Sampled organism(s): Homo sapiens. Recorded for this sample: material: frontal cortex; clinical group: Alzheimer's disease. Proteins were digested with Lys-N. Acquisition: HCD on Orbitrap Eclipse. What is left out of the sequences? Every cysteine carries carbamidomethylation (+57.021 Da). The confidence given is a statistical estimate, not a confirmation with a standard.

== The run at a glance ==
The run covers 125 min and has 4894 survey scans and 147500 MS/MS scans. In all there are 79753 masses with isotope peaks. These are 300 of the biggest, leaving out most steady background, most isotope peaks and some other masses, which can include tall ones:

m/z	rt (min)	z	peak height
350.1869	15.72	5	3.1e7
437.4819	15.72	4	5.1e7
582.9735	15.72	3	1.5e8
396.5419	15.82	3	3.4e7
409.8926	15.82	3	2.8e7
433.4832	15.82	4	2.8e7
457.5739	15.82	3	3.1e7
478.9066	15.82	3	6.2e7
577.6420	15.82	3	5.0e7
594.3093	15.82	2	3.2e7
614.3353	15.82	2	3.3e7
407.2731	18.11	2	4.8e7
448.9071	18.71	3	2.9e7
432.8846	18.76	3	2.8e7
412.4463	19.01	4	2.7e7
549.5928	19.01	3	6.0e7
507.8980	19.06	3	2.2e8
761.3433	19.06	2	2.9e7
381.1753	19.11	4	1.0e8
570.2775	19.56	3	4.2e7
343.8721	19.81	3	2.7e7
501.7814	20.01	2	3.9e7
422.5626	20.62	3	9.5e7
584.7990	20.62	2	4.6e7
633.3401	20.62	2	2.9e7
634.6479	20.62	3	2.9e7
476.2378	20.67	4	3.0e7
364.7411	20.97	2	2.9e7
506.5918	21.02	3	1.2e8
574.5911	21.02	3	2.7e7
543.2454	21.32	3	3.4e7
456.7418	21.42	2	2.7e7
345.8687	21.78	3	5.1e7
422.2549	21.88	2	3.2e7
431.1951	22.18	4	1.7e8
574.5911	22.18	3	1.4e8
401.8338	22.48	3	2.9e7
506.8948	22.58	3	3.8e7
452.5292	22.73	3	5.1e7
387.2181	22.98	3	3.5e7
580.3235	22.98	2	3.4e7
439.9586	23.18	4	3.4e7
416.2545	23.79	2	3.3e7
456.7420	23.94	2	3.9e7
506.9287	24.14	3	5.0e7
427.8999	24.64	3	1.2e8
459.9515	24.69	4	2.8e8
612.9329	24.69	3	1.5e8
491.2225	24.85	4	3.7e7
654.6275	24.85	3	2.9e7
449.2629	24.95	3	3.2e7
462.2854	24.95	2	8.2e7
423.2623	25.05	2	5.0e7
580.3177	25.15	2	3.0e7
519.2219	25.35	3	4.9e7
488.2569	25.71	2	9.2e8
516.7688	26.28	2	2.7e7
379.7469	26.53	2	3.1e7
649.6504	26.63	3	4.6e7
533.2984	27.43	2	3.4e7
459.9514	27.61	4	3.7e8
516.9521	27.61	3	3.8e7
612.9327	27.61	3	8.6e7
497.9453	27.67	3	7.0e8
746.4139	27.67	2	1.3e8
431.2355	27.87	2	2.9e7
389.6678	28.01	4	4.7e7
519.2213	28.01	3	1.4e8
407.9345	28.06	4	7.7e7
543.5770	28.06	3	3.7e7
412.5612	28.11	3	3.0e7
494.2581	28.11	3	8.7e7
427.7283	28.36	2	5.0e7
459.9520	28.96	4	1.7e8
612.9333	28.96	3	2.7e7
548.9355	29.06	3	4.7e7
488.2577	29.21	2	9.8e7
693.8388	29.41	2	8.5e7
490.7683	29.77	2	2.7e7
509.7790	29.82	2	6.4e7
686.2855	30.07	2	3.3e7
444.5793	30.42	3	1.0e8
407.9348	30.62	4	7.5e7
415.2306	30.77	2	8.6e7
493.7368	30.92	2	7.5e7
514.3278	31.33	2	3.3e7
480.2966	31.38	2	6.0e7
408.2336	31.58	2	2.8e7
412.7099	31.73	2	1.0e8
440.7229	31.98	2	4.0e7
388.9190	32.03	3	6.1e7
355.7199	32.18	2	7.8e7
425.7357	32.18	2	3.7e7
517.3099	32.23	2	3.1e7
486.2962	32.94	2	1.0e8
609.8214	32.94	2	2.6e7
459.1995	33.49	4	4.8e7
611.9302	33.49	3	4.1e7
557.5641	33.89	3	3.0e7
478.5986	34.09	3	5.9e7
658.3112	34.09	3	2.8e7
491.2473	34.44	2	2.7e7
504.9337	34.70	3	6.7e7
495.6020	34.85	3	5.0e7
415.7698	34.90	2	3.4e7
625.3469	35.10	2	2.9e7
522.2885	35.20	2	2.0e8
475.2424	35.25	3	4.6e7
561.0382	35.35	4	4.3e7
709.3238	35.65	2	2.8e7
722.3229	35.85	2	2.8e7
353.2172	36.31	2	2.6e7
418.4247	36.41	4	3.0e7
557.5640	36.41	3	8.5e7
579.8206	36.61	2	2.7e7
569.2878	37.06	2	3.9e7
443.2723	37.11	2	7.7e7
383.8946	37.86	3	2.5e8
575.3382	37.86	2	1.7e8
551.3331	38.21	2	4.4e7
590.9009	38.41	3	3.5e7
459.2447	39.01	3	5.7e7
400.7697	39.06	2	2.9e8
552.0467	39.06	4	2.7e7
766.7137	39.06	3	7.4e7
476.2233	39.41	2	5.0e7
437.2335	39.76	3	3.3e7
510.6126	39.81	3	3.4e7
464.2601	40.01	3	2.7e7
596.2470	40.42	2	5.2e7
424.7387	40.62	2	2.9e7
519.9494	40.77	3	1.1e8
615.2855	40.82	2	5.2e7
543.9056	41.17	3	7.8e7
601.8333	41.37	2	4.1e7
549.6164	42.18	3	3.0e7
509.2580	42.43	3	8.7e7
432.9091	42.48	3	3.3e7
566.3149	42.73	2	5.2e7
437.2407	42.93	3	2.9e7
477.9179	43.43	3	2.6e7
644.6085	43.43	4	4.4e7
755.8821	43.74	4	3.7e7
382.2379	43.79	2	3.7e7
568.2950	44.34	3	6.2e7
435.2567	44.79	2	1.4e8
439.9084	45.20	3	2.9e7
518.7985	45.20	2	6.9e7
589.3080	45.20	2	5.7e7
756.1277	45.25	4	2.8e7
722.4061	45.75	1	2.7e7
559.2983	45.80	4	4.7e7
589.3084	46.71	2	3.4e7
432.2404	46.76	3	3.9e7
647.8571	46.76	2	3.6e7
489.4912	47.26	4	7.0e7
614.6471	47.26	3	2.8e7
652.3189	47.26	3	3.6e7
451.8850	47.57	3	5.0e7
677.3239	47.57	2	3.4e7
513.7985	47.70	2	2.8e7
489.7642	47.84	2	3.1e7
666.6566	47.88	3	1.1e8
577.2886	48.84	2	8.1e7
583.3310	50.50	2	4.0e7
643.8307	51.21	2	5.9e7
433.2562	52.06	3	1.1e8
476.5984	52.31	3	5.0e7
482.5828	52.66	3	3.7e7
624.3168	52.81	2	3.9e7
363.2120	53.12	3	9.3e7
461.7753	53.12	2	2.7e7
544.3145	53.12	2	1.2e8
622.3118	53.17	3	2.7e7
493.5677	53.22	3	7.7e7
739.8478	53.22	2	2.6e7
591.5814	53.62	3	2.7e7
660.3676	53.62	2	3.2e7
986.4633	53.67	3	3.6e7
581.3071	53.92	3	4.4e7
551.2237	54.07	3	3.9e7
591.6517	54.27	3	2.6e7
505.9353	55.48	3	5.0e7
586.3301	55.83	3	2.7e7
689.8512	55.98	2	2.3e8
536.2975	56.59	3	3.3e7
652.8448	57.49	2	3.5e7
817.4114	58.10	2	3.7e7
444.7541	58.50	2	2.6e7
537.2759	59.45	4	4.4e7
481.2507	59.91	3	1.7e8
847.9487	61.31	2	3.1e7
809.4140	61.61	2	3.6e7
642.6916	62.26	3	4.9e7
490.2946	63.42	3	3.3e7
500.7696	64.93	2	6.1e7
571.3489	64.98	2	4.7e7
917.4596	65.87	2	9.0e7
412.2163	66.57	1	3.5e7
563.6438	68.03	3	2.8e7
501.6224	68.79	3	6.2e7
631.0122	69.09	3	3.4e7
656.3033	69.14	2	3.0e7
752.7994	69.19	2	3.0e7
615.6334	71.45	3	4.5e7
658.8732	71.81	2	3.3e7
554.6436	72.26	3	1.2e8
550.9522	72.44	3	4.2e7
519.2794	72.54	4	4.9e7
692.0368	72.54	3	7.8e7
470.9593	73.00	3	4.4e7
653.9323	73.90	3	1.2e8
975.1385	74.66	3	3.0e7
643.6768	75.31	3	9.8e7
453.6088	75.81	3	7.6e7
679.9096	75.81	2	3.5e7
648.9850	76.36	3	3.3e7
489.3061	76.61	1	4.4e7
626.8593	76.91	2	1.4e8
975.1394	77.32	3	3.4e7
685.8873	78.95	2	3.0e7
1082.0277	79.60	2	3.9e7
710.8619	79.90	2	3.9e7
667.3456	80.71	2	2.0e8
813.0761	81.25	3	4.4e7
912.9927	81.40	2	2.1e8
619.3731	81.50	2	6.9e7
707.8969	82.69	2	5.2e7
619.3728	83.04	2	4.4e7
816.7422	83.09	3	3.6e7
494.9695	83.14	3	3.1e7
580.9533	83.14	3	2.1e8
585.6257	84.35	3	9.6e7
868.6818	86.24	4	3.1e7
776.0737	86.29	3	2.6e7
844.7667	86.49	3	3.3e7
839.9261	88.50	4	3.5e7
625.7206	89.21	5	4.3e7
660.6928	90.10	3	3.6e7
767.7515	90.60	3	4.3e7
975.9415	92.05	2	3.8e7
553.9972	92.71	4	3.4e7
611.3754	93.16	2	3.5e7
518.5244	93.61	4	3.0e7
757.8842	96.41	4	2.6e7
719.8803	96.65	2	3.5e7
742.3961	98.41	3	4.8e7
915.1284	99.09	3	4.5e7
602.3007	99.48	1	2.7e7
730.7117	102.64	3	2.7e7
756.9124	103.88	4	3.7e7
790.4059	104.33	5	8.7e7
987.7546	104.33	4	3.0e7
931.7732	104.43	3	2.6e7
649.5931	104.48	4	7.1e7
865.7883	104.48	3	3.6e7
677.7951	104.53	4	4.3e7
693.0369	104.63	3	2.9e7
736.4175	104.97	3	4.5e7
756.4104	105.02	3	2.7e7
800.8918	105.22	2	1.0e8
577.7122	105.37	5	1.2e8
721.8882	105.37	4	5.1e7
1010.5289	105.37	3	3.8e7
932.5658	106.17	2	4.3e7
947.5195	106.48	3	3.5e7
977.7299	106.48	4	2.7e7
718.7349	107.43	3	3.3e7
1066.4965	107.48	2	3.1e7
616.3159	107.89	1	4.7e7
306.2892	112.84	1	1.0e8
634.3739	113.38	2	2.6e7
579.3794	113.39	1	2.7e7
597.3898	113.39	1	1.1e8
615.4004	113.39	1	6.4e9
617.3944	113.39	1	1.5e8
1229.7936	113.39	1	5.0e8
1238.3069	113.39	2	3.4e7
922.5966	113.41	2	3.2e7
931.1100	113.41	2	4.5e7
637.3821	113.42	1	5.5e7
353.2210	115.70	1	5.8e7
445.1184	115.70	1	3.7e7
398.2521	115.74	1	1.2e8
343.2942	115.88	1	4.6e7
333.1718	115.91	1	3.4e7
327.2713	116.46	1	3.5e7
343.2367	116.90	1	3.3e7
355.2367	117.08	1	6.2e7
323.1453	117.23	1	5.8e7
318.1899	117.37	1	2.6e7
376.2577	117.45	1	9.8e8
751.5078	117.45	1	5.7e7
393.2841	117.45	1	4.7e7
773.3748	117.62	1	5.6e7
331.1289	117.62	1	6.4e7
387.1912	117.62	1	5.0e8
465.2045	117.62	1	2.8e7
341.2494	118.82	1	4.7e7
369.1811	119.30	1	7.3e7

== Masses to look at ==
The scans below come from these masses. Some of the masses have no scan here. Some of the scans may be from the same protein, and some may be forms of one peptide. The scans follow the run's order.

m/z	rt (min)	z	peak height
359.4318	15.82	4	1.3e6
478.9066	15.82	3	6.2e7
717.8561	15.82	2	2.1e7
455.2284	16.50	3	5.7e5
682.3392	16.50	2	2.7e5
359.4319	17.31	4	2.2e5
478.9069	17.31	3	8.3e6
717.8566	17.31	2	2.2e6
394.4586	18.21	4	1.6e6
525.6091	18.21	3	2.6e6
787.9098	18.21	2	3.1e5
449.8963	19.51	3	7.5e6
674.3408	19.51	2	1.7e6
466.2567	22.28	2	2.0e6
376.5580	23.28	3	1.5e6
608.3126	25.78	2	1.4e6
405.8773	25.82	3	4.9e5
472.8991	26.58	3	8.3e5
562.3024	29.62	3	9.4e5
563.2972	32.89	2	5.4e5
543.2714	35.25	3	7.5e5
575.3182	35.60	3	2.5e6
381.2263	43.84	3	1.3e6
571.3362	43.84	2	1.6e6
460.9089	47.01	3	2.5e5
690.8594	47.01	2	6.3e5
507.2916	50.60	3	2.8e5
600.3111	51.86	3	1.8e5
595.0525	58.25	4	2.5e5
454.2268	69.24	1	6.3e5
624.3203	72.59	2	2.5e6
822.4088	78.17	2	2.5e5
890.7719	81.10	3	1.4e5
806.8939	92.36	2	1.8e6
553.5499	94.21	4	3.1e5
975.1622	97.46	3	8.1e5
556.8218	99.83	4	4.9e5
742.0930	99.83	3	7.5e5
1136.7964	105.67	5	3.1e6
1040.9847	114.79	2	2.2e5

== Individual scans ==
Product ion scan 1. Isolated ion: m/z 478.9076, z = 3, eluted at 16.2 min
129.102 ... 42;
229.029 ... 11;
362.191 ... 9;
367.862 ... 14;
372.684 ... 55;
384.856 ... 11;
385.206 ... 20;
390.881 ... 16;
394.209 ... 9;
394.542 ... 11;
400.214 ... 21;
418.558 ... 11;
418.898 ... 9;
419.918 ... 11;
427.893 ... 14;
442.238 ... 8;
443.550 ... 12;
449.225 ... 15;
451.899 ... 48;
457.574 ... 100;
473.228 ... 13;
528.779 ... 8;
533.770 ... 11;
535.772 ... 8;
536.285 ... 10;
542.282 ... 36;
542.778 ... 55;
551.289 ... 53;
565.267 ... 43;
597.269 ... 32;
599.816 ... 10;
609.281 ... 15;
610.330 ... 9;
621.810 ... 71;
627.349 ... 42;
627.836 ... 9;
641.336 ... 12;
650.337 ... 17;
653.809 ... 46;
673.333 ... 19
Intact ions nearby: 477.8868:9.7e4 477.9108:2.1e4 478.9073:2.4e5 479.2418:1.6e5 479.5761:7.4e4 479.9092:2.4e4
Best hit: KLGGRDSRSGSPM(ox)A
Estimated confidence: 90%
Labelled peaks: prec-CH4SO^3+ = 457.574, y13-CH4SO^2+ = 621.810, b11-NH3^2+ = 542.778, b11^2+ = 551.289, y13^2+ = 653.809, y12-CH4SO^2+ = 565.267, b6 = 627.349, b11-H2O^2+ = 542.282, y12^2+ = 597.269, b13^2+ = 673.333, prec-NH3^3+ = 473.228, b12^2+ = 599.816, b6-NH3 = 610.330

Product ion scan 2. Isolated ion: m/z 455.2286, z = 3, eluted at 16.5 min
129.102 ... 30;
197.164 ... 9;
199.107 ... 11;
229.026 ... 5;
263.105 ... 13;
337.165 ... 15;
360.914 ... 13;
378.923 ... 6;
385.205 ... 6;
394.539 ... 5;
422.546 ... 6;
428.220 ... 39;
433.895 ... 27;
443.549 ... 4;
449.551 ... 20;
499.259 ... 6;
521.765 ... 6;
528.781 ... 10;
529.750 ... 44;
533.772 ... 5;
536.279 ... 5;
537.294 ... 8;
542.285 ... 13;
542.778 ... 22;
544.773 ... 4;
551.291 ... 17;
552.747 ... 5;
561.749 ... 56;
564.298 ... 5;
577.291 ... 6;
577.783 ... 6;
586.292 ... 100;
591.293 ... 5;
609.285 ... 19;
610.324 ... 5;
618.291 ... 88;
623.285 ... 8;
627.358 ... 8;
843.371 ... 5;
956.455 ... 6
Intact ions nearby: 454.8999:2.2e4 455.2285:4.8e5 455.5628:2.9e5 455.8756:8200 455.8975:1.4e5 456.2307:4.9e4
Relative to scan 1, this peptide measures about 71.04 Da lighter. The peaks in common include scan 1's b6 and b11^2+. Moved by the same mass, divided by the ion's charge: that scan's y12^2+ to 561.749 (y11^2+ here), y13^2+ to 618.291 (y12^2+ here).
Best hit: KLGGRDSRSGSPM(ox)
Estimated confidence: 90%
Labelled peaks: y6-CH4SO = 586.292, y12^2+ = 618.291, y11^2+ = 561.749, y11-CH4SO^2+ = 529.750, prec-CH4SO^3+ = 433.895, b11-NH3^2+ = 542.778, prec-NH3^3+ = 449.551, y12-H2O^2+ = 609.285, b11^2+ = 551.291, b11-H2O^2+ = 542.285, y2 = 263.105, y2-CH4SO = 199.107, b6 = 627.358, b10-NH3^2+ = 499.259, b6-NH3 = 610.324, y11-H2O^2+ = 552.747

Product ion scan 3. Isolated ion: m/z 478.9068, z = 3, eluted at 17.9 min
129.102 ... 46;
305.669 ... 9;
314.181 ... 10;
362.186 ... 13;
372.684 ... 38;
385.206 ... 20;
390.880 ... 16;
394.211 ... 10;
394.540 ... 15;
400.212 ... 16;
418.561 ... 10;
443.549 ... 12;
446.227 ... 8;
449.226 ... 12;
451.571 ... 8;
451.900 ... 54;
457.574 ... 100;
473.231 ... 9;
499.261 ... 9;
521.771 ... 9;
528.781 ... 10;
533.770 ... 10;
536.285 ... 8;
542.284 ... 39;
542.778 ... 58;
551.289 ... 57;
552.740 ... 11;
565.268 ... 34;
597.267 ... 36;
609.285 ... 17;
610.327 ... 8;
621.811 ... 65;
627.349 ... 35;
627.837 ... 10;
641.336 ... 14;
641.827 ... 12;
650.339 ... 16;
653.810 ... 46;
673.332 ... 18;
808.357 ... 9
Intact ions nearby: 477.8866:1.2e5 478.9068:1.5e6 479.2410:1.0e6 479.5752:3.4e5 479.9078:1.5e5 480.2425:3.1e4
The same precursor as scan 1, but 2 min later. Recurring here: scan 1's b6, b11^2+, b13^2+, y12^2+ and y13^2+.
Best hit: KLGGRDSRSGSPM(ox)A
Estimated confidence: 90%
Labelled peaks: prec-CH4SO^3+ = 457.574, y13-CH4SO^2+ = 621.811, b11-NH3^2+ = 542.778, b11^2+ = 551.289, y13^2+ = 653.810, b11-H2O^2+ = 542.284, y12^2+ = 597.267, b6 = 627.349, y12-CH4SO^2+ = 565.268, b13^2+ = 673.332, b6^2+ = 314.181, prec-NH3^3+ = 473.231, b10-NH3^2+ = 499.261, b6-NH3^2+ = 305.669, y8 = 808.357, b6-NH3 = 610.327

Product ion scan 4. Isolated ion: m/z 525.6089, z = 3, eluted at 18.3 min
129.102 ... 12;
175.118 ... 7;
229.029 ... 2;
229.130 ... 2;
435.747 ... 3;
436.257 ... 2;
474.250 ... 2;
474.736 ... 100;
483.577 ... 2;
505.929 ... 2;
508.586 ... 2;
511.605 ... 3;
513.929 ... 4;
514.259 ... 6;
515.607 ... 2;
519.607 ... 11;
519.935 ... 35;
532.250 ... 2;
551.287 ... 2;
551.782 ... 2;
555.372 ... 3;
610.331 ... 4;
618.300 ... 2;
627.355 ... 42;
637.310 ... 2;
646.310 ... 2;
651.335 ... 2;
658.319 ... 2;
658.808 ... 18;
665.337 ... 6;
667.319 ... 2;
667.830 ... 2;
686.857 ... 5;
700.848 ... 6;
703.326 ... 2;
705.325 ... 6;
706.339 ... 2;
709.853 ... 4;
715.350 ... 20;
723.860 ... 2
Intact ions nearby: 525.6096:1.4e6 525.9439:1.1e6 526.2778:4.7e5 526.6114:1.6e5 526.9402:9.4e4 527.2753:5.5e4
Against scan 1, the neutral mass is about 140.10 Da heavier. Recurring here: that scan's b6 and b11^2+. Moved by the same mass, divided by the ion's charge: that scan's y12^2+ to 667.319 (y13^2+ here), y13^2+ to 723.860 (y14^2+ here).
Best hit: KLGGRDSRSGSPMAR
Estimated confidence: 99%
Labelled peaks: y9^2+ = 474.736, b6 = 627.355, prec-NH3^3+ = 519.935, y14-NH3^2+ = 715.350, y13-NH3^2+ = 658.808, prec-H2O^3+ = 519.607, y1 = 175.118, b14^2+ = 700.848, y7 = 705.325, b13^2+ = 665.337, b6-NH3 = 610.331, b8^2+ = 435.747, y6 = 618.300, y13^2+ = 667.319, y4 = 474.250, y14^2+ = 723.860, y10^2+ = 532.250, b11^2+ = 551.287, y2-NH3 = 229.130, y13-H2O^2+ = 658.319

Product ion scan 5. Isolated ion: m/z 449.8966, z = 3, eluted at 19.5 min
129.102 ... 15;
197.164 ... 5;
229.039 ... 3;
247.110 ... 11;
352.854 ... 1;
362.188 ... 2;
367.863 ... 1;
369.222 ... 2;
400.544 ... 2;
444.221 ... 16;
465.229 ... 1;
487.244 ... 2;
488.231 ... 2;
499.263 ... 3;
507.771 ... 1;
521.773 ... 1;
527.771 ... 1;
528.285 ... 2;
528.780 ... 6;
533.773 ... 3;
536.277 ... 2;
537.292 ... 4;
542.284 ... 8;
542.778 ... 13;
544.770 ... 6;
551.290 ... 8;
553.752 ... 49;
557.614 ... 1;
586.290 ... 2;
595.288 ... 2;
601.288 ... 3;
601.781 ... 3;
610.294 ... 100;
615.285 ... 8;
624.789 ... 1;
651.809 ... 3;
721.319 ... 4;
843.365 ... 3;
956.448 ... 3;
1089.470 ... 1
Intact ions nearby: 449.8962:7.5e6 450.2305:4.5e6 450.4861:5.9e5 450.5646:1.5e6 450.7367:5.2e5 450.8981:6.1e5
Relative to scan 2, the neutral mass is about 16.00 Da lighter. Shared peaks include that scan's b11^2+. Shifted by that mass, divided by the ion's charge: that scan's y2 to 247.110, y11^2+ to 553.752, y12^2+ to 610.294.
Best hit: KLGGRDSRSGSPM
Estimated confidence: 90%
Labelled peaks: y12^2+ = 610.294, y11^2+ = 553.752, prec-NH3^3+ = 444.221, b11-NH3^2+ = 542.778, y2 = 247.110, b11^2+ = 551.290, b11-H2O^2+ = 542.284, y12-H2O^2+ = 601.288, y12-NH3^2+ = 601.781, b10-NH3^2+ = 499.263, y11-NH3 = 1089.470, b10^2+ = 507.771

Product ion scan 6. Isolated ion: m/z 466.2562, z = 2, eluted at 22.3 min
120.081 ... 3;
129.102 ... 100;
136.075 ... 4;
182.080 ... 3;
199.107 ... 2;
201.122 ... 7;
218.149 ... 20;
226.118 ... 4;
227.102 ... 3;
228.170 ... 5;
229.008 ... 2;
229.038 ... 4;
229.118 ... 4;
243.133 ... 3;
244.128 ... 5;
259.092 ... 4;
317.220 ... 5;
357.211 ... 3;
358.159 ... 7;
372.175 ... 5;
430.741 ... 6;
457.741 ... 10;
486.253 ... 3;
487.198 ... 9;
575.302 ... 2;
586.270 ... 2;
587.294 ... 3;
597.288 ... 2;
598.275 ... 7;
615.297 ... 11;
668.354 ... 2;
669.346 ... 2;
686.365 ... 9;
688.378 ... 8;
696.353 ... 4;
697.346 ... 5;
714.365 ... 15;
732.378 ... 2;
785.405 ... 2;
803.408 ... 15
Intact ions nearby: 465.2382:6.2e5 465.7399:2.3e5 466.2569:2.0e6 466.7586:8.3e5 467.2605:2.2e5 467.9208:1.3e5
Best hit: KDLEEVKA
Estimated confidence: 99%
Labelled peaks: y2 = 218.149, b6 = 714.365, y7 = 803.408, b5 = 615.297, prec-NH3^2+ = 457.741, a6 = 686.365, int(DLEE) = 487.198, y6 = 688.378, b5-NH3 = 598.275, y2-NH3 = 201.122, int(DLE) = 358.159, b2 = 244.128, int(VK) = 228.170, y3 = 317.220, int(LEE) = 372.175, b6-H2O = 696.353, b2-H2O = 226.118, int(EE) = 259.092, int(DL) = 229.118, int(LE) = 243.133, b2-NH3 = 227.102, b3 = 357.211, b4 = 486.253, y5 = 575.302, b5-H2O = 597.288, y7-H2O = 785.405

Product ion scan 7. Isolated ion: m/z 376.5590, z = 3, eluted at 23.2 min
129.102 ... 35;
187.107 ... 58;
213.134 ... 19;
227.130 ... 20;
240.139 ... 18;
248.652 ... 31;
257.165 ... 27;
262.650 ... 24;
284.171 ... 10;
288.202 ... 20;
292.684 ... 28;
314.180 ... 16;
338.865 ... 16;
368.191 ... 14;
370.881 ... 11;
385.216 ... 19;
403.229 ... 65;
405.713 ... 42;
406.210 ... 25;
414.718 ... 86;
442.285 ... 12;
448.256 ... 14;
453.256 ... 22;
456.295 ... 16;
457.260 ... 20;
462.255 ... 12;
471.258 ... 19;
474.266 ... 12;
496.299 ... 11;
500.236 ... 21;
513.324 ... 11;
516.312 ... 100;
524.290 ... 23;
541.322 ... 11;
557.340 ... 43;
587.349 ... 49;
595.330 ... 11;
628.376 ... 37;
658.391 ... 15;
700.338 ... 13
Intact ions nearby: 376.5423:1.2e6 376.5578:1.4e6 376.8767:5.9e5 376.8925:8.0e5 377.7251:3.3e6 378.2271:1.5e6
Best hit: KRGQAALDRL
Estimated confidence: 99%
Labelled peaks: y4 = 516.312, y3 = 403.229, y5 = 587.349, b5-NH3^2+ = 262.650, b5-NH3 = 524.290, b4-NH3 = 453.256, b4-NH3^2+ = 227.130, y2 = 288.202, y3-H2O = 385.216, y6 = 658.391, b5 = 541.322, b6-NH3 = 595.330, a5 = 513.324, prec-NH3^3+ = 370.881

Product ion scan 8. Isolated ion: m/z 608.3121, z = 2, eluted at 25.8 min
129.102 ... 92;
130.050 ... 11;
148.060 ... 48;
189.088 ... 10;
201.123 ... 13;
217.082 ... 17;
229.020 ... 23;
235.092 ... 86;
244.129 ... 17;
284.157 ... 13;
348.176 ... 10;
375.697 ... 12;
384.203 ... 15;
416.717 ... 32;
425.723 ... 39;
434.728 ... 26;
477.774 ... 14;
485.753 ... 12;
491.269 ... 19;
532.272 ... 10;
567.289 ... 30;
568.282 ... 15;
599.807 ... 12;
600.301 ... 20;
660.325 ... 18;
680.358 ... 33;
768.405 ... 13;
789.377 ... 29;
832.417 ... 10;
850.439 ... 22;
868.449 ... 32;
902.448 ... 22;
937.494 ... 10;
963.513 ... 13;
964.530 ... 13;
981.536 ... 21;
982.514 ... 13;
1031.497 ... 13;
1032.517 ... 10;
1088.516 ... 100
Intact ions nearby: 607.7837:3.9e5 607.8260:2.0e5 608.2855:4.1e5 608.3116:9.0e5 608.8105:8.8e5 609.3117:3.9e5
Best hit: KATEHLSTLSE
Estimated confidence: 99%
Labelled peaks: y2 = 235.092, y1 = 148.060, b8-H2O^2+ = 425.723, b8 = 868.449, b5 = 567.289, b8^2+ = 434.728, b8-H2O = 850.439, b9 = 981.536, b9^2+ = 491.269, y2-H2O = 217.082, b7^2+ = 384.203, b3-NH3 = 284.157, int(LS) = 201.123, b9-H2O = 963.513, prec-NH3^2+ = 599.807, b7-NH3^2+ = 375.697, y1-H2O = 130.050, int(ST) = 189.088, y3 = 348.176

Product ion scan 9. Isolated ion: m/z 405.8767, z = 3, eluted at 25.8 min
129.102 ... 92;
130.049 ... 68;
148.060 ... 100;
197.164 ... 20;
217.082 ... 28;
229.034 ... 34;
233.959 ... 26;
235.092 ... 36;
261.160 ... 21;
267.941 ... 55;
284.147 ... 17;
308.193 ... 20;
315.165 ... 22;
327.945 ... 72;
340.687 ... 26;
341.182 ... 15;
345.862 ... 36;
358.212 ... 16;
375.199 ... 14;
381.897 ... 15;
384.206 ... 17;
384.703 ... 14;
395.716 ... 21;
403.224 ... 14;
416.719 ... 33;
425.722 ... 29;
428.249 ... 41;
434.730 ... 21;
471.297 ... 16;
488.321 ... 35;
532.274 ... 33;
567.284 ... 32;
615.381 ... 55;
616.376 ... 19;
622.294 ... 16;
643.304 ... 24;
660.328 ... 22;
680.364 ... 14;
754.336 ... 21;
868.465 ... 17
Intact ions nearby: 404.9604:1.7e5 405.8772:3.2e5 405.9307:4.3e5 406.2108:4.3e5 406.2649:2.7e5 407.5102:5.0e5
The same neutral mass as scan 8, at another charge and at about the same time. Recurring here: that scan's b5, b7^2+, b8, b8^2+, y1 and y2.
Best hit: KATEHLSTLSE
Estimated confidence: 99%
Labelled peaks: y1 = 148.060, y1-H2O = 130.049, y2 = 235.092, b5 = 567.284, b8-H2O^2+ = 425.722, y2-H2O = 217.082, b6^2+ = 340.687, b8^2+ = 434.730, b8 = 868.465, b7^2+ = 384.206, b5^2+ = 284.147, y7-H2O^2+ = 384.703, b7-H2O^2+ = 375.199, b6 = 680.364

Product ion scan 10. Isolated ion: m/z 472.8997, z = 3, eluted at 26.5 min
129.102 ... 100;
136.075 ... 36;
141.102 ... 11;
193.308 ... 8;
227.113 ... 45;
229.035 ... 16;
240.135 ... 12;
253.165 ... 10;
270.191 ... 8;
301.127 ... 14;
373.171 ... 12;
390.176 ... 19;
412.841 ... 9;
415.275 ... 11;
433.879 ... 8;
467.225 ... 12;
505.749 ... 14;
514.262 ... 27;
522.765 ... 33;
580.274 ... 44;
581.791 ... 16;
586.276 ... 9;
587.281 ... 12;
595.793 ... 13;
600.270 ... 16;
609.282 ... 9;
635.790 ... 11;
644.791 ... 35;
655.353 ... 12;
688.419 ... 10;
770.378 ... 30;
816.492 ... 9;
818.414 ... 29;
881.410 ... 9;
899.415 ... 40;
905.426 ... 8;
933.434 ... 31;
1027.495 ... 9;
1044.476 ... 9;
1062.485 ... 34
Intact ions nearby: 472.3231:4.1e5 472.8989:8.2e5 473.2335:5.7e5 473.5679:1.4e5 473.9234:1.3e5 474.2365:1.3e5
Best hit: KEN(deam)GGARLAEYHA
Estimated confidence: 90%
Labelled peaks: y2 = 227.113, y11^2+ = 580.274, Y immonium = 136.075, y12^2+ = 644.791, y10^2+ = 522.765, b10^2+ = 514.262, y3 = 390.176, b10-NH3^2+ = 505.749, int(YH) = 301.127, b11^2+ = 595.793, b11-NH3^2+ = 587.281, b2-H2O = 240.135, prec-NH3^3+ = 467.225, b3 = 373.171, y12-H2O^2+ = 635.790, y10-NH3 = 1027.495, int(RL) = 270.191

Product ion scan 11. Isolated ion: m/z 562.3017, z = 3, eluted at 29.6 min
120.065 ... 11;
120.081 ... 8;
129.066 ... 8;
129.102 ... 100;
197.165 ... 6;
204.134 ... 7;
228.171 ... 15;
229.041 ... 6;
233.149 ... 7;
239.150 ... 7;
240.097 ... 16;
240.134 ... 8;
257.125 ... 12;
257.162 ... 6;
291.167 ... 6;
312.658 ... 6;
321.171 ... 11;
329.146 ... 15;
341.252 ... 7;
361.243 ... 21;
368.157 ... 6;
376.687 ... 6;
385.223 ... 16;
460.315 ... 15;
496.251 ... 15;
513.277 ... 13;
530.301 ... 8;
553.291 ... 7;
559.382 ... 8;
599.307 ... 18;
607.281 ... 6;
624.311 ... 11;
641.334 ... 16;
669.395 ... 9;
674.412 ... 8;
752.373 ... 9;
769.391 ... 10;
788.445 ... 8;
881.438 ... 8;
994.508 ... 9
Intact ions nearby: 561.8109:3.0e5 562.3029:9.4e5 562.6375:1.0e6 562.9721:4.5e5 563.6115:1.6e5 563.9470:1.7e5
Best hit: KQQQQQQNDVVKLT
Estimated confidence: 99%
Labelled peaks: y3 = 361.243, b5 = 641.334, b3 = 385.223, int(VK) = 228.171, y4 = 460.315, int(NDV) = 329.146, b4-NH3 = 496.251, b4 = 513.277, int(QQ) = 257.125, b5-NH3 = 624.311, y1 = 120.065, b5^2+ = 321.171, b6 = 769.391, b6-NH3 = 752.373, b2-NH3 = 240.134, b2-H2O^2+ = 120.081, y6 = 674.412, y5 = 559.382, y7 = 788.445, y2 = 233.149, b2-H2O = 239.150, int(VKL) = 341.252, b2 = 257.162, b6-NH3^2+ = 376.687, b5-NH3^2+ = 312.658

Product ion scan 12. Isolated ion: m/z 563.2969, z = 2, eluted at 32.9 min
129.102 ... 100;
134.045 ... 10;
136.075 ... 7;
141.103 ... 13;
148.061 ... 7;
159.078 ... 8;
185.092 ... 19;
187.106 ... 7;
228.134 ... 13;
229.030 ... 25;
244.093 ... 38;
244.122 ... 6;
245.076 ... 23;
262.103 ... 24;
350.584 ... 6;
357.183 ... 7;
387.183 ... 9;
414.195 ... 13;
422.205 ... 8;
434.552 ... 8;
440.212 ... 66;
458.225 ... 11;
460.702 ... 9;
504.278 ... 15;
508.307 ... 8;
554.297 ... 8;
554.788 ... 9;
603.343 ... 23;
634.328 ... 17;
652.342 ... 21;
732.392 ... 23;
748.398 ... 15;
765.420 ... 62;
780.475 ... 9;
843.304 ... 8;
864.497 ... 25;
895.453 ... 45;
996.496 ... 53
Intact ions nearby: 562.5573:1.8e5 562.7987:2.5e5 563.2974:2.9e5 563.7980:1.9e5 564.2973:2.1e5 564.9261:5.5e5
Best hit: KNNPPTIVQD
Estimated confidence: 99%
Labelled peaks: b7 = 765.420, y2-H2O = 244.093, b8 = 864.497, y2 = 262.103, y2-NH3 = 245.076, b6 = 652.342, b6-H2O = 634.328, b7-NH3 = 748.398, y1 = 134.045, prec-NH3^2+ = 554.788, prec-H2O^2+ = 554.297, b3 = 357.183

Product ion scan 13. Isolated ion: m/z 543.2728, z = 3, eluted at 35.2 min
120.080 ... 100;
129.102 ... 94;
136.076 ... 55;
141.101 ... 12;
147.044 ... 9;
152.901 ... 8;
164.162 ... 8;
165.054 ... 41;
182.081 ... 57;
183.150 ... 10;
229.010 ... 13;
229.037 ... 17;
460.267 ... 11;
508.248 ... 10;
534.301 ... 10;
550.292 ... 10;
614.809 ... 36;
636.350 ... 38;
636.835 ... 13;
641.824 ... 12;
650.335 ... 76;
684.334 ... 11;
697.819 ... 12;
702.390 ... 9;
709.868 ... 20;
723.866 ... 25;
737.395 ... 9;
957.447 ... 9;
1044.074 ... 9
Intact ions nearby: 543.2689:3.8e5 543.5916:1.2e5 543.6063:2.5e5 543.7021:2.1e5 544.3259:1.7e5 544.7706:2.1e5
Best hit: KTKANN(deam)RVADEAFY
Estimated confidence: 45%
Not ruled out: KTKAN(deam)NRVADEAFY, 40%
Labelled peaks (top candidate): F immonium = 120.080, b12^2+ = 650.335, y1 = 182.081, Y immonium = 136.076, b11^2+ = 614.809, b13^2+ = 723.866, b12-NH3^2+ = 641.824, b10^2+ = 550.292

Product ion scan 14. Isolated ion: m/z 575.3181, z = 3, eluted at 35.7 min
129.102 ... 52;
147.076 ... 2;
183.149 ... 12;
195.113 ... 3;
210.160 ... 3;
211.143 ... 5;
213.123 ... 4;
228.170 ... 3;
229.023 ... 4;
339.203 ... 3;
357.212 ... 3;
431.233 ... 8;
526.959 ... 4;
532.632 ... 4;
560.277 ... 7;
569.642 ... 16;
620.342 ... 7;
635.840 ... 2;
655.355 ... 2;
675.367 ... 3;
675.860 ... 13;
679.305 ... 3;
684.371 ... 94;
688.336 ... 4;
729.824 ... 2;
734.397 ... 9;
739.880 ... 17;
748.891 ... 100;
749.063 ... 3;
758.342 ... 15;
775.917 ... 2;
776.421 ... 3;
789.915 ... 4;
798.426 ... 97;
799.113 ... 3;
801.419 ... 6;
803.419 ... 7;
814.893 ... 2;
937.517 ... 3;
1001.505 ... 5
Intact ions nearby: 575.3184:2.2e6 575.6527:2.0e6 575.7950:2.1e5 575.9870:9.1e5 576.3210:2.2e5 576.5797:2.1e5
Best hit: KVEPLRAELQEGARQ
Estimated confidence: 99%
Labelled peaks: y13^2+ = 748.891, y14^2+ = 798.426, y12^2+ = 684.371, y13-H2O^2+ = 739.880, prec-NH3^3+ = 569.642, y4 = 431.233, y5 = 560.277, y7 = 801.419, b2-NH3 = 211.143, y9 = 1001.505, y14-NH3^2+ = 789.915, y6 = 688.336, b3-H2O = 339.203, b2-H2O = 210.160, b2 = 228.170, b3 = 357.212, y12-H2O^2+ = 675.367, y11^2+ = 635.840, y1 = 147.076

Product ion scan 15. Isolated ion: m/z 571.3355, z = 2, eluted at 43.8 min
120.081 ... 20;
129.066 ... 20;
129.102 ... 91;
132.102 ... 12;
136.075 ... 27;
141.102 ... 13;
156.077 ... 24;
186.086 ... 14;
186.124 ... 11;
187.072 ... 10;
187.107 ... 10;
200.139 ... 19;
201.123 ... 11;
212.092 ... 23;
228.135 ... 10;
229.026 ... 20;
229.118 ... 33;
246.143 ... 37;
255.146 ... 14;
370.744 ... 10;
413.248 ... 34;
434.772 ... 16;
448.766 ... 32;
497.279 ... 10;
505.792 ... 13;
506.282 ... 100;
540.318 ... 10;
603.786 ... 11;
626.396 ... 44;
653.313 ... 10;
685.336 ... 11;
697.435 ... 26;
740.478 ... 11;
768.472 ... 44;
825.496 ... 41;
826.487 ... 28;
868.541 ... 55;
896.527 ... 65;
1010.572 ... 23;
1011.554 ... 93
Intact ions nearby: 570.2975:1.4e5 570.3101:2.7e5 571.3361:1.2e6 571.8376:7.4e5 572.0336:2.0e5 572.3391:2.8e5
Best hit: KRILDAAGANL
Estimated confidence: 99%
Labelled peaks: b9 = 896.527, a9 = 868.541, b5 = 626.396, b7 = 768.472, b8 = 825.496, y2 = 246.143, b8^2+ = 413.248, y2-NH3 = 229.118, b9^2+ = 448.766, b6 = 697.435, b10 = 1010.572, b10^2+ = 505.792, y1 = 132.102, a7 = 740.478, y2-H2O = 228.135, b10-NH3^2+ = 497.279

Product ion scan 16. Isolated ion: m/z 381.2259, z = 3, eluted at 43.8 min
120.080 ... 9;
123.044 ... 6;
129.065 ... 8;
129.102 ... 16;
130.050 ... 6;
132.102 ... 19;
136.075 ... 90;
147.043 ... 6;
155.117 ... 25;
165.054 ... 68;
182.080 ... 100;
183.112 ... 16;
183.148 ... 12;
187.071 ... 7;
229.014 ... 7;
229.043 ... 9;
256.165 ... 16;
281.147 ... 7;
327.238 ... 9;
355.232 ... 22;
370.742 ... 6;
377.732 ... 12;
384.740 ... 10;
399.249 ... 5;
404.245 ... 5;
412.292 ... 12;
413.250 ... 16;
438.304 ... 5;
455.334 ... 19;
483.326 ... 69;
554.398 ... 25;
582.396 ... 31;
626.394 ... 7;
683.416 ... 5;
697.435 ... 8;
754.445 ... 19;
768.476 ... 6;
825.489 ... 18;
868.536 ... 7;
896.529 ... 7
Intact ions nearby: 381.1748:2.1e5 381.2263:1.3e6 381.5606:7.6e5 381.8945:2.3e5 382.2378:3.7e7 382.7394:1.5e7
The same neutral mass as scan 15, in a different charge state and at about the same time. Recurring here: that scan's b5, b6, b7, b8, b8^2+, b9 and y1.
Best hit: KRILDAAGANL
Estimated confidence: 90%
Labelled peaks: y1 = 132.102, b8 = 825.489, b8^2+ = 413.250, b7^2+ = 384.740, b6 = 697.435, a9 = 868.536, b9 = 896.529, b5 = 626.394, b7 = 768.476, b8-H2O^2+ = 404.245

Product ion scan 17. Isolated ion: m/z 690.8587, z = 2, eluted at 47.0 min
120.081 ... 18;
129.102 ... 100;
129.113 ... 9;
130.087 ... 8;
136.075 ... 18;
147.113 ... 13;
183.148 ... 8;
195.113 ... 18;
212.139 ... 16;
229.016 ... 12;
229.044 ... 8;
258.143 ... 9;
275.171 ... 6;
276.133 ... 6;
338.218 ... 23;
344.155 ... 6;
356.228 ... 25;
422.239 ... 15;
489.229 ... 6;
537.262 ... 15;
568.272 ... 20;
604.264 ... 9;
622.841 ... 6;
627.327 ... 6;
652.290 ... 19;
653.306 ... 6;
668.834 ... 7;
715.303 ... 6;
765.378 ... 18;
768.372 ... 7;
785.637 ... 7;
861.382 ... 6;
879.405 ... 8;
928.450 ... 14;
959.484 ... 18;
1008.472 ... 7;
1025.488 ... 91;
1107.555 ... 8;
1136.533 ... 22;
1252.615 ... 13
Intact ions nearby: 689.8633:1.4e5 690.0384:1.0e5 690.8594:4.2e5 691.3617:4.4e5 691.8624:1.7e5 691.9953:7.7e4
Best hit: KVQPYLDDFQK
Estimated confidence: 99%
Labelled peaks: y1-H2O = 129.102, y8 = 1025.488, b3 = 356.228, b3-H2O = 338.218, y9-NH3 = 1136.533, y9-H2O^2+ = 568.272, y5 = 652.290, b8 = 959.484, F immonium = 120.081, Y immonium = 136.075, y6 = 765.378, y4 = 537.262, y3 = 422.239, y7 = 928.450, y10 = 1252.615, y1 = 147.113, int(PYLDD) = 604.264, y2-NH3 = 258.143, y1-NH3 = 130.087, y8-NH3 = 1008.472, int(PYLD) = 489.229, y2 = 275.171, int(FQ) = 276.133

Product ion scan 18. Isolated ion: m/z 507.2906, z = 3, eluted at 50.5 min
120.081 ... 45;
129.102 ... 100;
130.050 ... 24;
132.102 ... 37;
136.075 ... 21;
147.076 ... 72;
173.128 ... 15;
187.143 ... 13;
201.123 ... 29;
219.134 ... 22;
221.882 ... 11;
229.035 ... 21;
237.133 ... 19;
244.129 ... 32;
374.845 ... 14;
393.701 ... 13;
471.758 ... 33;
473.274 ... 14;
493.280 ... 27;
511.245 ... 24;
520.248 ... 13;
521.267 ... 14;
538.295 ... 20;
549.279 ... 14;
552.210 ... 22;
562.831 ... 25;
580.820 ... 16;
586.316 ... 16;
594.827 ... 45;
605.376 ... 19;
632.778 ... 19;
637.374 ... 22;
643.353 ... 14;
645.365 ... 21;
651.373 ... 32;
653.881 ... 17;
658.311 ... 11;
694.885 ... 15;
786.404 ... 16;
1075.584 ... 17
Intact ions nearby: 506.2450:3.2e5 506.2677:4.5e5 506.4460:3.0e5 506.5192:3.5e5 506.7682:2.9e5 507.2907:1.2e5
Best hit: KDVSRM(ox)RSVLISL
Estimated confidence: 90%
Labelled peaks: b10^2+ = 594.827, y1 = 132.102, b2 = 244.129, b11^2+ = 651.373, y2-H2O = 201.123, y2 = 219.134, b9^2+ = 538.295, y10-NH3^2+ = 580.820, b10-NH3^2+ = 586.316, b12^2+ = 694.885

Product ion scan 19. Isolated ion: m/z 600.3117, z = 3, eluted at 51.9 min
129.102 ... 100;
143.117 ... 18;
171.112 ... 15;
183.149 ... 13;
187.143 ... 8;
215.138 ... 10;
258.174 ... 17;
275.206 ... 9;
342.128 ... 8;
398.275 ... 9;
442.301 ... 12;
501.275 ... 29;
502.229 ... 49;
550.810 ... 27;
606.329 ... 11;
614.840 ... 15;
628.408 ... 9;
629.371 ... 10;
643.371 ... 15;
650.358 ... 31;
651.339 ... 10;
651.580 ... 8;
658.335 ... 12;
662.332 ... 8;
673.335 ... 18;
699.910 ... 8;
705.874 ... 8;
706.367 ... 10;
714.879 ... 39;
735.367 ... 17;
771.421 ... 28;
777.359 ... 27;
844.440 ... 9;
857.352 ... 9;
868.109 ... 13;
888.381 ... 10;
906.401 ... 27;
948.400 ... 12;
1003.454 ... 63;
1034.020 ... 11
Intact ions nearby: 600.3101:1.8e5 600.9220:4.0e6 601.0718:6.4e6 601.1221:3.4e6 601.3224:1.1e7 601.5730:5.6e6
Best hit: KENQWLGVSVRSQGPGG
Estimated confidence: 60%
Labelled peaks: y6 = 502.229, y7 = 658.335, y9 = 844.440

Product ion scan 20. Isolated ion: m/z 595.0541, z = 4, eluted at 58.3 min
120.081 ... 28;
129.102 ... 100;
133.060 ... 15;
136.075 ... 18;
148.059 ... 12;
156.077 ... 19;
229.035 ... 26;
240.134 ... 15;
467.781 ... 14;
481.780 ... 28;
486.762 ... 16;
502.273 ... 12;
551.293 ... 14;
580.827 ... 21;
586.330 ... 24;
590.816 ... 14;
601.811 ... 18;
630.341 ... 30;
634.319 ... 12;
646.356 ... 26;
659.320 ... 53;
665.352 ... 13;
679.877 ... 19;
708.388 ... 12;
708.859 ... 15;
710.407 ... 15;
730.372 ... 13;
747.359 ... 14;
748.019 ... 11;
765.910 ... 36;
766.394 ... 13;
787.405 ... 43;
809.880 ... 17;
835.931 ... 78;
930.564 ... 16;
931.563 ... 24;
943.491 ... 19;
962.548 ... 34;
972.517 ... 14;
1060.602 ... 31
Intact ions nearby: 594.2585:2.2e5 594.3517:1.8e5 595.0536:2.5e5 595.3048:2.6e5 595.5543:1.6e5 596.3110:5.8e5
Best hit: KQLFEIDSVDTEGKGDIQQAR
Estimated confidence: 99%
Labelled peaks: y12^2+ = 659.320, y7 = 787.405, b2-H2O^2+ = 120.081, b5 = 646.356, b8-H2O = 943.491, y11^2+ = 601.811, y15^2+ = 809.880, y9^2+ = 486.762, b2-NH3 = 240.134, y13^2+ = 708.859, y9 = 972.517, y10^2+ = 551.293, y6 = 730.372, y4 = 502.273

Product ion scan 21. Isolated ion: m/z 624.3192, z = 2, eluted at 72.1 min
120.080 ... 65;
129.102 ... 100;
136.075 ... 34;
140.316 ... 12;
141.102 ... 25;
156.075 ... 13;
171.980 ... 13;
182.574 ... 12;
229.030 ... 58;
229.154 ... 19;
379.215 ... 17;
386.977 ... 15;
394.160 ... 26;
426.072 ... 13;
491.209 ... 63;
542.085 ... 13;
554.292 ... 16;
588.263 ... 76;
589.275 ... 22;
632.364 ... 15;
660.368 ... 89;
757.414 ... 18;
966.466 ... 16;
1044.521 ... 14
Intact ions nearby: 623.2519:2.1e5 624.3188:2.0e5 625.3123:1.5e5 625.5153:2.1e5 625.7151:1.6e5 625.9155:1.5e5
Best hit: KVFDGIPPPYD
Estimated confidence: 90%
Labelled peaks: b6 = 660.368, y5 = 588.263, F immonium = 120.080, y4 = 491.209, Y immonium = 136.075, y3 = 394.160, b7 = 757.414, b7^2+ = 379.215

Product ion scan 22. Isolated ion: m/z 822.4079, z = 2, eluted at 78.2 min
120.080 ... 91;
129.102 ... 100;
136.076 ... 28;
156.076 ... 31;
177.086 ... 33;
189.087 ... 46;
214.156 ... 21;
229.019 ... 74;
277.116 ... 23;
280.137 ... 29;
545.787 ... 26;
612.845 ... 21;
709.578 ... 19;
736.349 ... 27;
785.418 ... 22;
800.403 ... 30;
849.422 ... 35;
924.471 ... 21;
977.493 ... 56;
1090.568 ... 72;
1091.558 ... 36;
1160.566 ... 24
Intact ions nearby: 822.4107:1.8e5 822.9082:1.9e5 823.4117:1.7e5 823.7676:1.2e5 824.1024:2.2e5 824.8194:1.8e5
Best hit: KFAGQM(ox)GIQLFETSA
Estimated confidence: 90%
Labelled peaks: F immonium = 120.080, b10 = 1090.568, b9 = 977.493, b8 = 849.422, y2 = 177.086, b7 = 736.349, b10^2+ = 545.787

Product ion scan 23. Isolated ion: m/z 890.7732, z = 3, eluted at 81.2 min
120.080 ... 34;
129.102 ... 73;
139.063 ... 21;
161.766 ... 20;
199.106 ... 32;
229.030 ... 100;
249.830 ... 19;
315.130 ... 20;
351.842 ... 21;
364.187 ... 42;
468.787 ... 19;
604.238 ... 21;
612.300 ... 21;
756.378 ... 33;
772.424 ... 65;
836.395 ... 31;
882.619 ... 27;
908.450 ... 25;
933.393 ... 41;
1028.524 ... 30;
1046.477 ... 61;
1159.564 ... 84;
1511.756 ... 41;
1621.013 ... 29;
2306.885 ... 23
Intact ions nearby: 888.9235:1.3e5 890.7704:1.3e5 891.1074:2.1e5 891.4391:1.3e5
Best hit: KACDELTDILPEQEQQGLQEAVR
Estimated confidence: 60%
Labelled peaks: b10 = 1159.564, y7 = 772.424, b9 = 1046.477, b8 = 933.393, y13 = 1511.756, y13^2+ = 756.378, b5 = 604.238

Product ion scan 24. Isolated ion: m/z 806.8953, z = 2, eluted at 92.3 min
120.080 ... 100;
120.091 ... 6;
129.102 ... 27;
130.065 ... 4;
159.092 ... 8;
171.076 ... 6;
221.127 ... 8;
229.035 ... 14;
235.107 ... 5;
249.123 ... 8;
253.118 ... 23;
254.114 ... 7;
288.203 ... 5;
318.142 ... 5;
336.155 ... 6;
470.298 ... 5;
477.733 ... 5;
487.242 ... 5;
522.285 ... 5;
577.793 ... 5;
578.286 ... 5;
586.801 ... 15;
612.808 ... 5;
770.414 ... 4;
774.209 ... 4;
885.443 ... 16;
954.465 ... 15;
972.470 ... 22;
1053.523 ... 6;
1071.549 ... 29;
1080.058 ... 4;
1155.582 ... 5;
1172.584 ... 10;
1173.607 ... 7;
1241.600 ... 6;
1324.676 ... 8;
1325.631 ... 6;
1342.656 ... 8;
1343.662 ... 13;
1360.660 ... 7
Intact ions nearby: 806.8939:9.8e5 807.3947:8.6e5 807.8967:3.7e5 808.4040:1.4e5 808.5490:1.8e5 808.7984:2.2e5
Best hit: KLLDNWDSVTSTFS
Estimated confidence: 99%
Labelled peaks: F immonium = 120.080, b9 = 1071.549, y2 = 253.118, b8 = 972.470, b7 = 885.443, b10^2+ = 586.801, b8-H2O = 954.465, b12-NH3 = 1343.662, b10 = 1172.584, b12-H2O = 1342.656, W immonium = 159.092, int(TF-CO) = 221.127, int(TF) = 249.123, b12 = 1360.660, y3-H2O = 336.155, b9-H2O = 1053.523, b11-H2O = 1241.600, y2-H2O = 235.107, b10-NH3 = 1155.582, b4 = 470.298, b8-H2O^2+ = 477.733, b10-NH3^2+ = 578.286, b10-H2O^2+ = 577.793, b6 = 770.414

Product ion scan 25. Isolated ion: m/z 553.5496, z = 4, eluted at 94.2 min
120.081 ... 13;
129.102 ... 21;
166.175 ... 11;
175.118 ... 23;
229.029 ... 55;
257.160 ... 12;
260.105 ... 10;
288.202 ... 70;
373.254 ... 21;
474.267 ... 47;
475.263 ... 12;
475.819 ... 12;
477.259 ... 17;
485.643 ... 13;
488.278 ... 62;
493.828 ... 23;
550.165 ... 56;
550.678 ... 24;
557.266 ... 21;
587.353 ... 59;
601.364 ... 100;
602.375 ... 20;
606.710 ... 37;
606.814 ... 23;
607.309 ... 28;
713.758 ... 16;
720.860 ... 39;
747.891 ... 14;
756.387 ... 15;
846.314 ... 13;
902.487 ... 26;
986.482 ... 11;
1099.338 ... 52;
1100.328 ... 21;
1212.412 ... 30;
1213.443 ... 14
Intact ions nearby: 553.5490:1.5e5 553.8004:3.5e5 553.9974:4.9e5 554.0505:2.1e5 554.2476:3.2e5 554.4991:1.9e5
Best hit: KGPGKQEEVCVIDALLADIR
Estimated confidence: 90%
Labelled peaks: y2 = 288.202, y5 = 587.353, y4 = 474.267, b13^2+ = 720.860, y1 = 175.118, b11^2+ = 606.814, b10^2+ = 557.266, b9^2+ = 477.259, b14^2+ = 756.387

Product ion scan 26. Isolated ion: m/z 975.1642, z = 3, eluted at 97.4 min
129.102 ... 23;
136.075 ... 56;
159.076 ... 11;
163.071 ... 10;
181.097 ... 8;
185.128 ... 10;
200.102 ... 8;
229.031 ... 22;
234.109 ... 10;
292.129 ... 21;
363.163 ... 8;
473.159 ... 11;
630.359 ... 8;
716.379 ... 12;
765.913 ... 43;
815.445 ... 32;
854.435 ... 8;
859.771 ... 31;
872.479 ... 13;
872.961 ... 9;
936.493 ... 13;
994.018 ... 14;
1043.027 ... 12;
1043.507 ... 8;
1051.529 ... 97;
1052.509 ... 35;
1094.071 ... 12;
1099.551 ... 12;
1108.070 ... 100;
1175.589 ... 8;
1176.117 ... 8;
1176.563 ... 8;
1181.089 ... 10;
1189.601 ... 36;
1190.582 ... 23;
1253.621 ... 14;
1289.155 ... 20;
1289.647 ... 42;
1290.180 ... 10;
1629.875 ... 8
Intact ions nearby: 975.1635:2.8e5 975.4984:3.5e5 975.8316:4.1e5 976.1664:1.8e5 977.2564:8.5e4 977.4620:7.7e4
Best hit: KETAVFINISRGDVVNQDDLYQALASG
Estimated confidence: 99%
Labelled peaks: b20^2+ = 1108.070, b19^2+ = 1051.529, Y immonium = 136.075, b14^2+ = 765.913, b23^2+ isotope = 1289.647, b21^2+ = 1189.601, y10 = 1052.509, b15^2+ = 815.445, int(YQ) = 292.129, b23^2+ = 1289.155, b22^2+ = 1253.621, b18^2+ = 994.018, b16^2+ = 872.479, b17^2+ = 936.493, b13^2+ = 716.379, b19-NH3^2+ = 1043.027, b20-NH3^2+ = 1099.551, int(AS) = 159.076, int(NQDD) = 473.159, b21-NH3^2+ = 1181.089, y2 = 163.071, int(AL) = 185.128, y3 = 234.109, int(QA) = 200.102, b11^2+ = 630.359, b15 = 1629.875

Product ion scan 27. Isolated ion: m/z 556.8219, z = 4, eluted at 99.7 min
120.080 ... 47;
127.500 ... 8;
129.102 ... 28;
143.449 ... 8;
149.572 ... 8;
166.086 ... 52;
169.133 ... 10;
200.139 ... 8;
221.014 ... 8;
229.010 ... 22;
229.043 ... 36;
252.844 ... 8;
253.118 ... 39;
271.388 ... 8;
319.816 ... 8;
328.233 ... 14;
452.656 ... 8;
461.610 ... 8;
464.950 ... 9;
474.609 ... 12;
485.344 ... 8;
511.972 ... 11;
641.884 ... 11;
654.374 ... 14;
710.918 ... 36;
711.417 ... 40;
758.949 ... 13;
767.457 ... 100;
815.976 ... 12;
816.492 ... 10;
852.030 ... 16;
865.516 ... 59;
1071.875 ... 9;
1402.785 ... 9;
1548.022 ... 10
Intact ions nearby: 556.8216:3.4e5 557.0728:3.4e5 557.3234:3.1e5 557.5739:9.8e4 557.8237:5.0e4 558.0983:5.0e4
Best hit: KAKPALEDLRQGLLPVLESF
Estimated confidence: 90%
Labelled peaks: b14^2+ = 767.457, b16^2+ = 865.516, y1 = 166.086, F immonium = 120.080, b13^2+ isotope = 711.417, y2 = 253.118, b13^2+ = 710.918, b12^2+ = 654.374, b3 = 328.233, b14-NH3^2+ = 758.949, b15^2+ = 815.976, b14^3+ = 511.972, b2 = 200.139

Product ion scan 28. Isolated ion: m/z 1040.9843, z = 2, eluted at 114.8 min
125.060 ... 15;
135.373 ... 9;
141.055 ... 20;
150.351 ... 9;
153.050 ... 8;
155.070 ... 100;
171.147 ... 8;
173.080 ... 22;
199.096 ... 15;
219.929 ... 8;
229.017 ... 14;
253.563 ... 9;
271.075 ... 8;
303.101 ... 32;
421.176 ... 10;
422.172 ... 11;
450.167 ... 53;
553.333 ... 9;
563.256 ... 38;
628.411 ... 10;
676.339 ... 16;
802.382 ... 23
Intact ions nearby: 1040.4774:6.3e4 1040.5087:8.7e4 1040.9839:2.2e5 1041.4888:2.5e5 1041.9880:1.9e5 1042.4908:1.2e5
Best hit: (ac)-MEFLLGNPFSTPVGQCLE
Estimated confidence: 90%
Labelled peaks: b3 = 450.167, b4 = 563.256, b2 = 303.101, y7 = 802.382, b5 = 676.339, a3 = 422.172, y3 = 421.176

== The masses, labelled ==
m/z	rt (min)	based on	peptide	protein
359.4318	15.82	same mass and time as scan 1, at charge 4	KLGGRDSRSGSPM(ox)A	MBP
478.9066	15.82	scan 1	KLGGRDSRSGSPM(ox)A	MBP
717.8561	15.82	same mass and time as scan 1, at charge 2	KLGGRDSRSGSPM(ox)A	MBP
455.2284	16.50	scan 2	KLGGRDSRSGSPM(ox)	MBP
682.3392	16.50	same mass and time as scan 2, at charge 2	KLGGRDSRSGSPM(ox)	MBP
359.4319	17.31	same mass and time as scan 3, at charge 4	KLGGRDSRSGSPM(ox)A	MBP
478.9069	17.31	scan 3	KLGGRDSRSGSPM(ox)A	MBP
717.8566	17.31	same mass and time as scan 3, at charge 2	KLGGRDSRSGSPM(ox)A	MBP
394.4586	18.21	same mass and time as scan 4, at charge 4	KLGGRDSRSGSPMAR	MBP
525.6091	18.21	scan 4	KLGGRDSRSGSPMAR	MBP
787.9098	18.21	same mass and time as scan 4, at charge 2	KLGGRDSRSGSPMAR	MBP
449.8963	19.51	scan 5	KLGGRDSRSGSPM	MBP
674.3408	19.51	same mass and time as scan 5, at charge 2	KLGGRDSRSGSPM	MBP
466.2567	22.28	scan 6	KDLEEVKA	APOA1
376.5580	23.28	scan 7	KRGQAALDRL	RPL13A
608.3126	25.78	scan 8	KATEHLSTLSE	APOA1
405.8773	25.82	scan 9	KATEHLSTLSE	APOA1
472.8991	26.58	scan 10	KEN(deam)GGARLAEYHA	APOA1
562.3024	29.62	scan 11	KQQQQQQNDVVKLT	RAB35
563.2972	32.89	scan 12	KNNPPTIVQD	TOM1L2
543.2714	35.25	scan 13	KTKANN(deam)RVADEAFY (site uncertain)	CLTA
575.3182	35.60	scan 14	KVEPLRAELQEGARQ	APOA1
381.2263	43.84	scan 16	KRILDAAGANL	GRHPR
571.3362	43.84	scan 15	KRILDAAGANL	GRHPR
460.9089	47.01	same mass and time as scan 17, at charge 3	KVQPYLDDFQK	APOA1
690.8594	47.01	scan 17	KVQPYLDDFQK	APOA1
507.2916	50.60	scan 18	KDVSRM(ox)RSVLISL	CLTA
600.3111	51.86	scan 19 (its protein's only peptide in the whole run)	KENQWLGVSVRSQGPGG (uncertain)	ITGA7, if the peptide is right (rests on one peptide)
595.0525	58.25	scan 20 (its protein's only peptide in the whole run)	KQLFEIDSVDTEGKGDIQQAR	BAG5 (rests on one peptide)
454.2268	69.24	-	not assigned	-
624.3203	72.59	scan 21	KVFDGIPPPYD	RPL13A (or a close relative)
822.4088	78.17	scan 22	KFAGQM(ox)GIQLFETSA	RAB35
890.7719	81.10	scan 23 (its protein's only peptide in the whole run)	KACDELTDILPEQEQQGLQEAVR (uncertain)	SYNE1, if the peptide is right (rests on one peptide)
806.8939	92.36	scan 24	KLLDNWDSVTSTFS	APOA1
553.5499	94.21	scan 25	KGPGKQEEVCVIDALLADIR	INF2
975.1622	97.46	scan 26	KETAVFINISRGDVVNQDDLYQALASG	GRHPR
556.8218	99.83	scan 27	KAKPALEDLRQGLLPVLESF	APOA1
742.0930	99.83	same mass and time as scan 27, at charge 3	KAKPALEDLRQGLLPVLESF	APOA1
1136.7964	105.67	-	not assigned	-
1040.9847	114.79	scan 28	(ac)-MEFLLGNPFSTPVGQCLE	TOM1L2

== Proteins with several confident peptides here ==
- Scans 1, 2, 3, 4 and 5: 3 peptides of Myelin basic protein (MBP, P02686). These scans cover residues 289-303 of its 304 residues.
- Scans 6, 8, 9, 10, 14, 17, 24 and 27: 7 peptides of Apolipoprotein A-I (APOA1, P02647). These scans cover residues 69-82, 112-130, 142-156 and 206-249 of its 267 residues.
- Scans 7 and 21: 2 peptides of Large ribosomal subunit protein uL13 (RPL13A, P40429). These scans cover residues 93-113 of its 203 residues. 1 of the peptides could also come from a close relative.
- Scans 11 and 22: 2 peptides of Ras-related protein Rab-35 (RAB35, Q15286). These scans cover residues 137-151 and 178-191 of its 201 residues.
- Scans 12 and 28: 2 peptides of TOM1-like protein 2 (TOM1L2, Q6ZVM7). These scans cover residues 1-18 and 106-115 of its 507 residues.
- Scans 13 and 18: 2 peptides of Clathrin light chain A (CLTA, P09496). These scans cover residues 156-169 and 229-241 of its 248 residues.
- Scans 15, 16 and 26: 2 peptides of Glyoxylate reductase/hydroxypyruvate reductase (GRHPR, Q9UBQ7). These scans cover residues 65-75 and 235-261 of its 328 residues.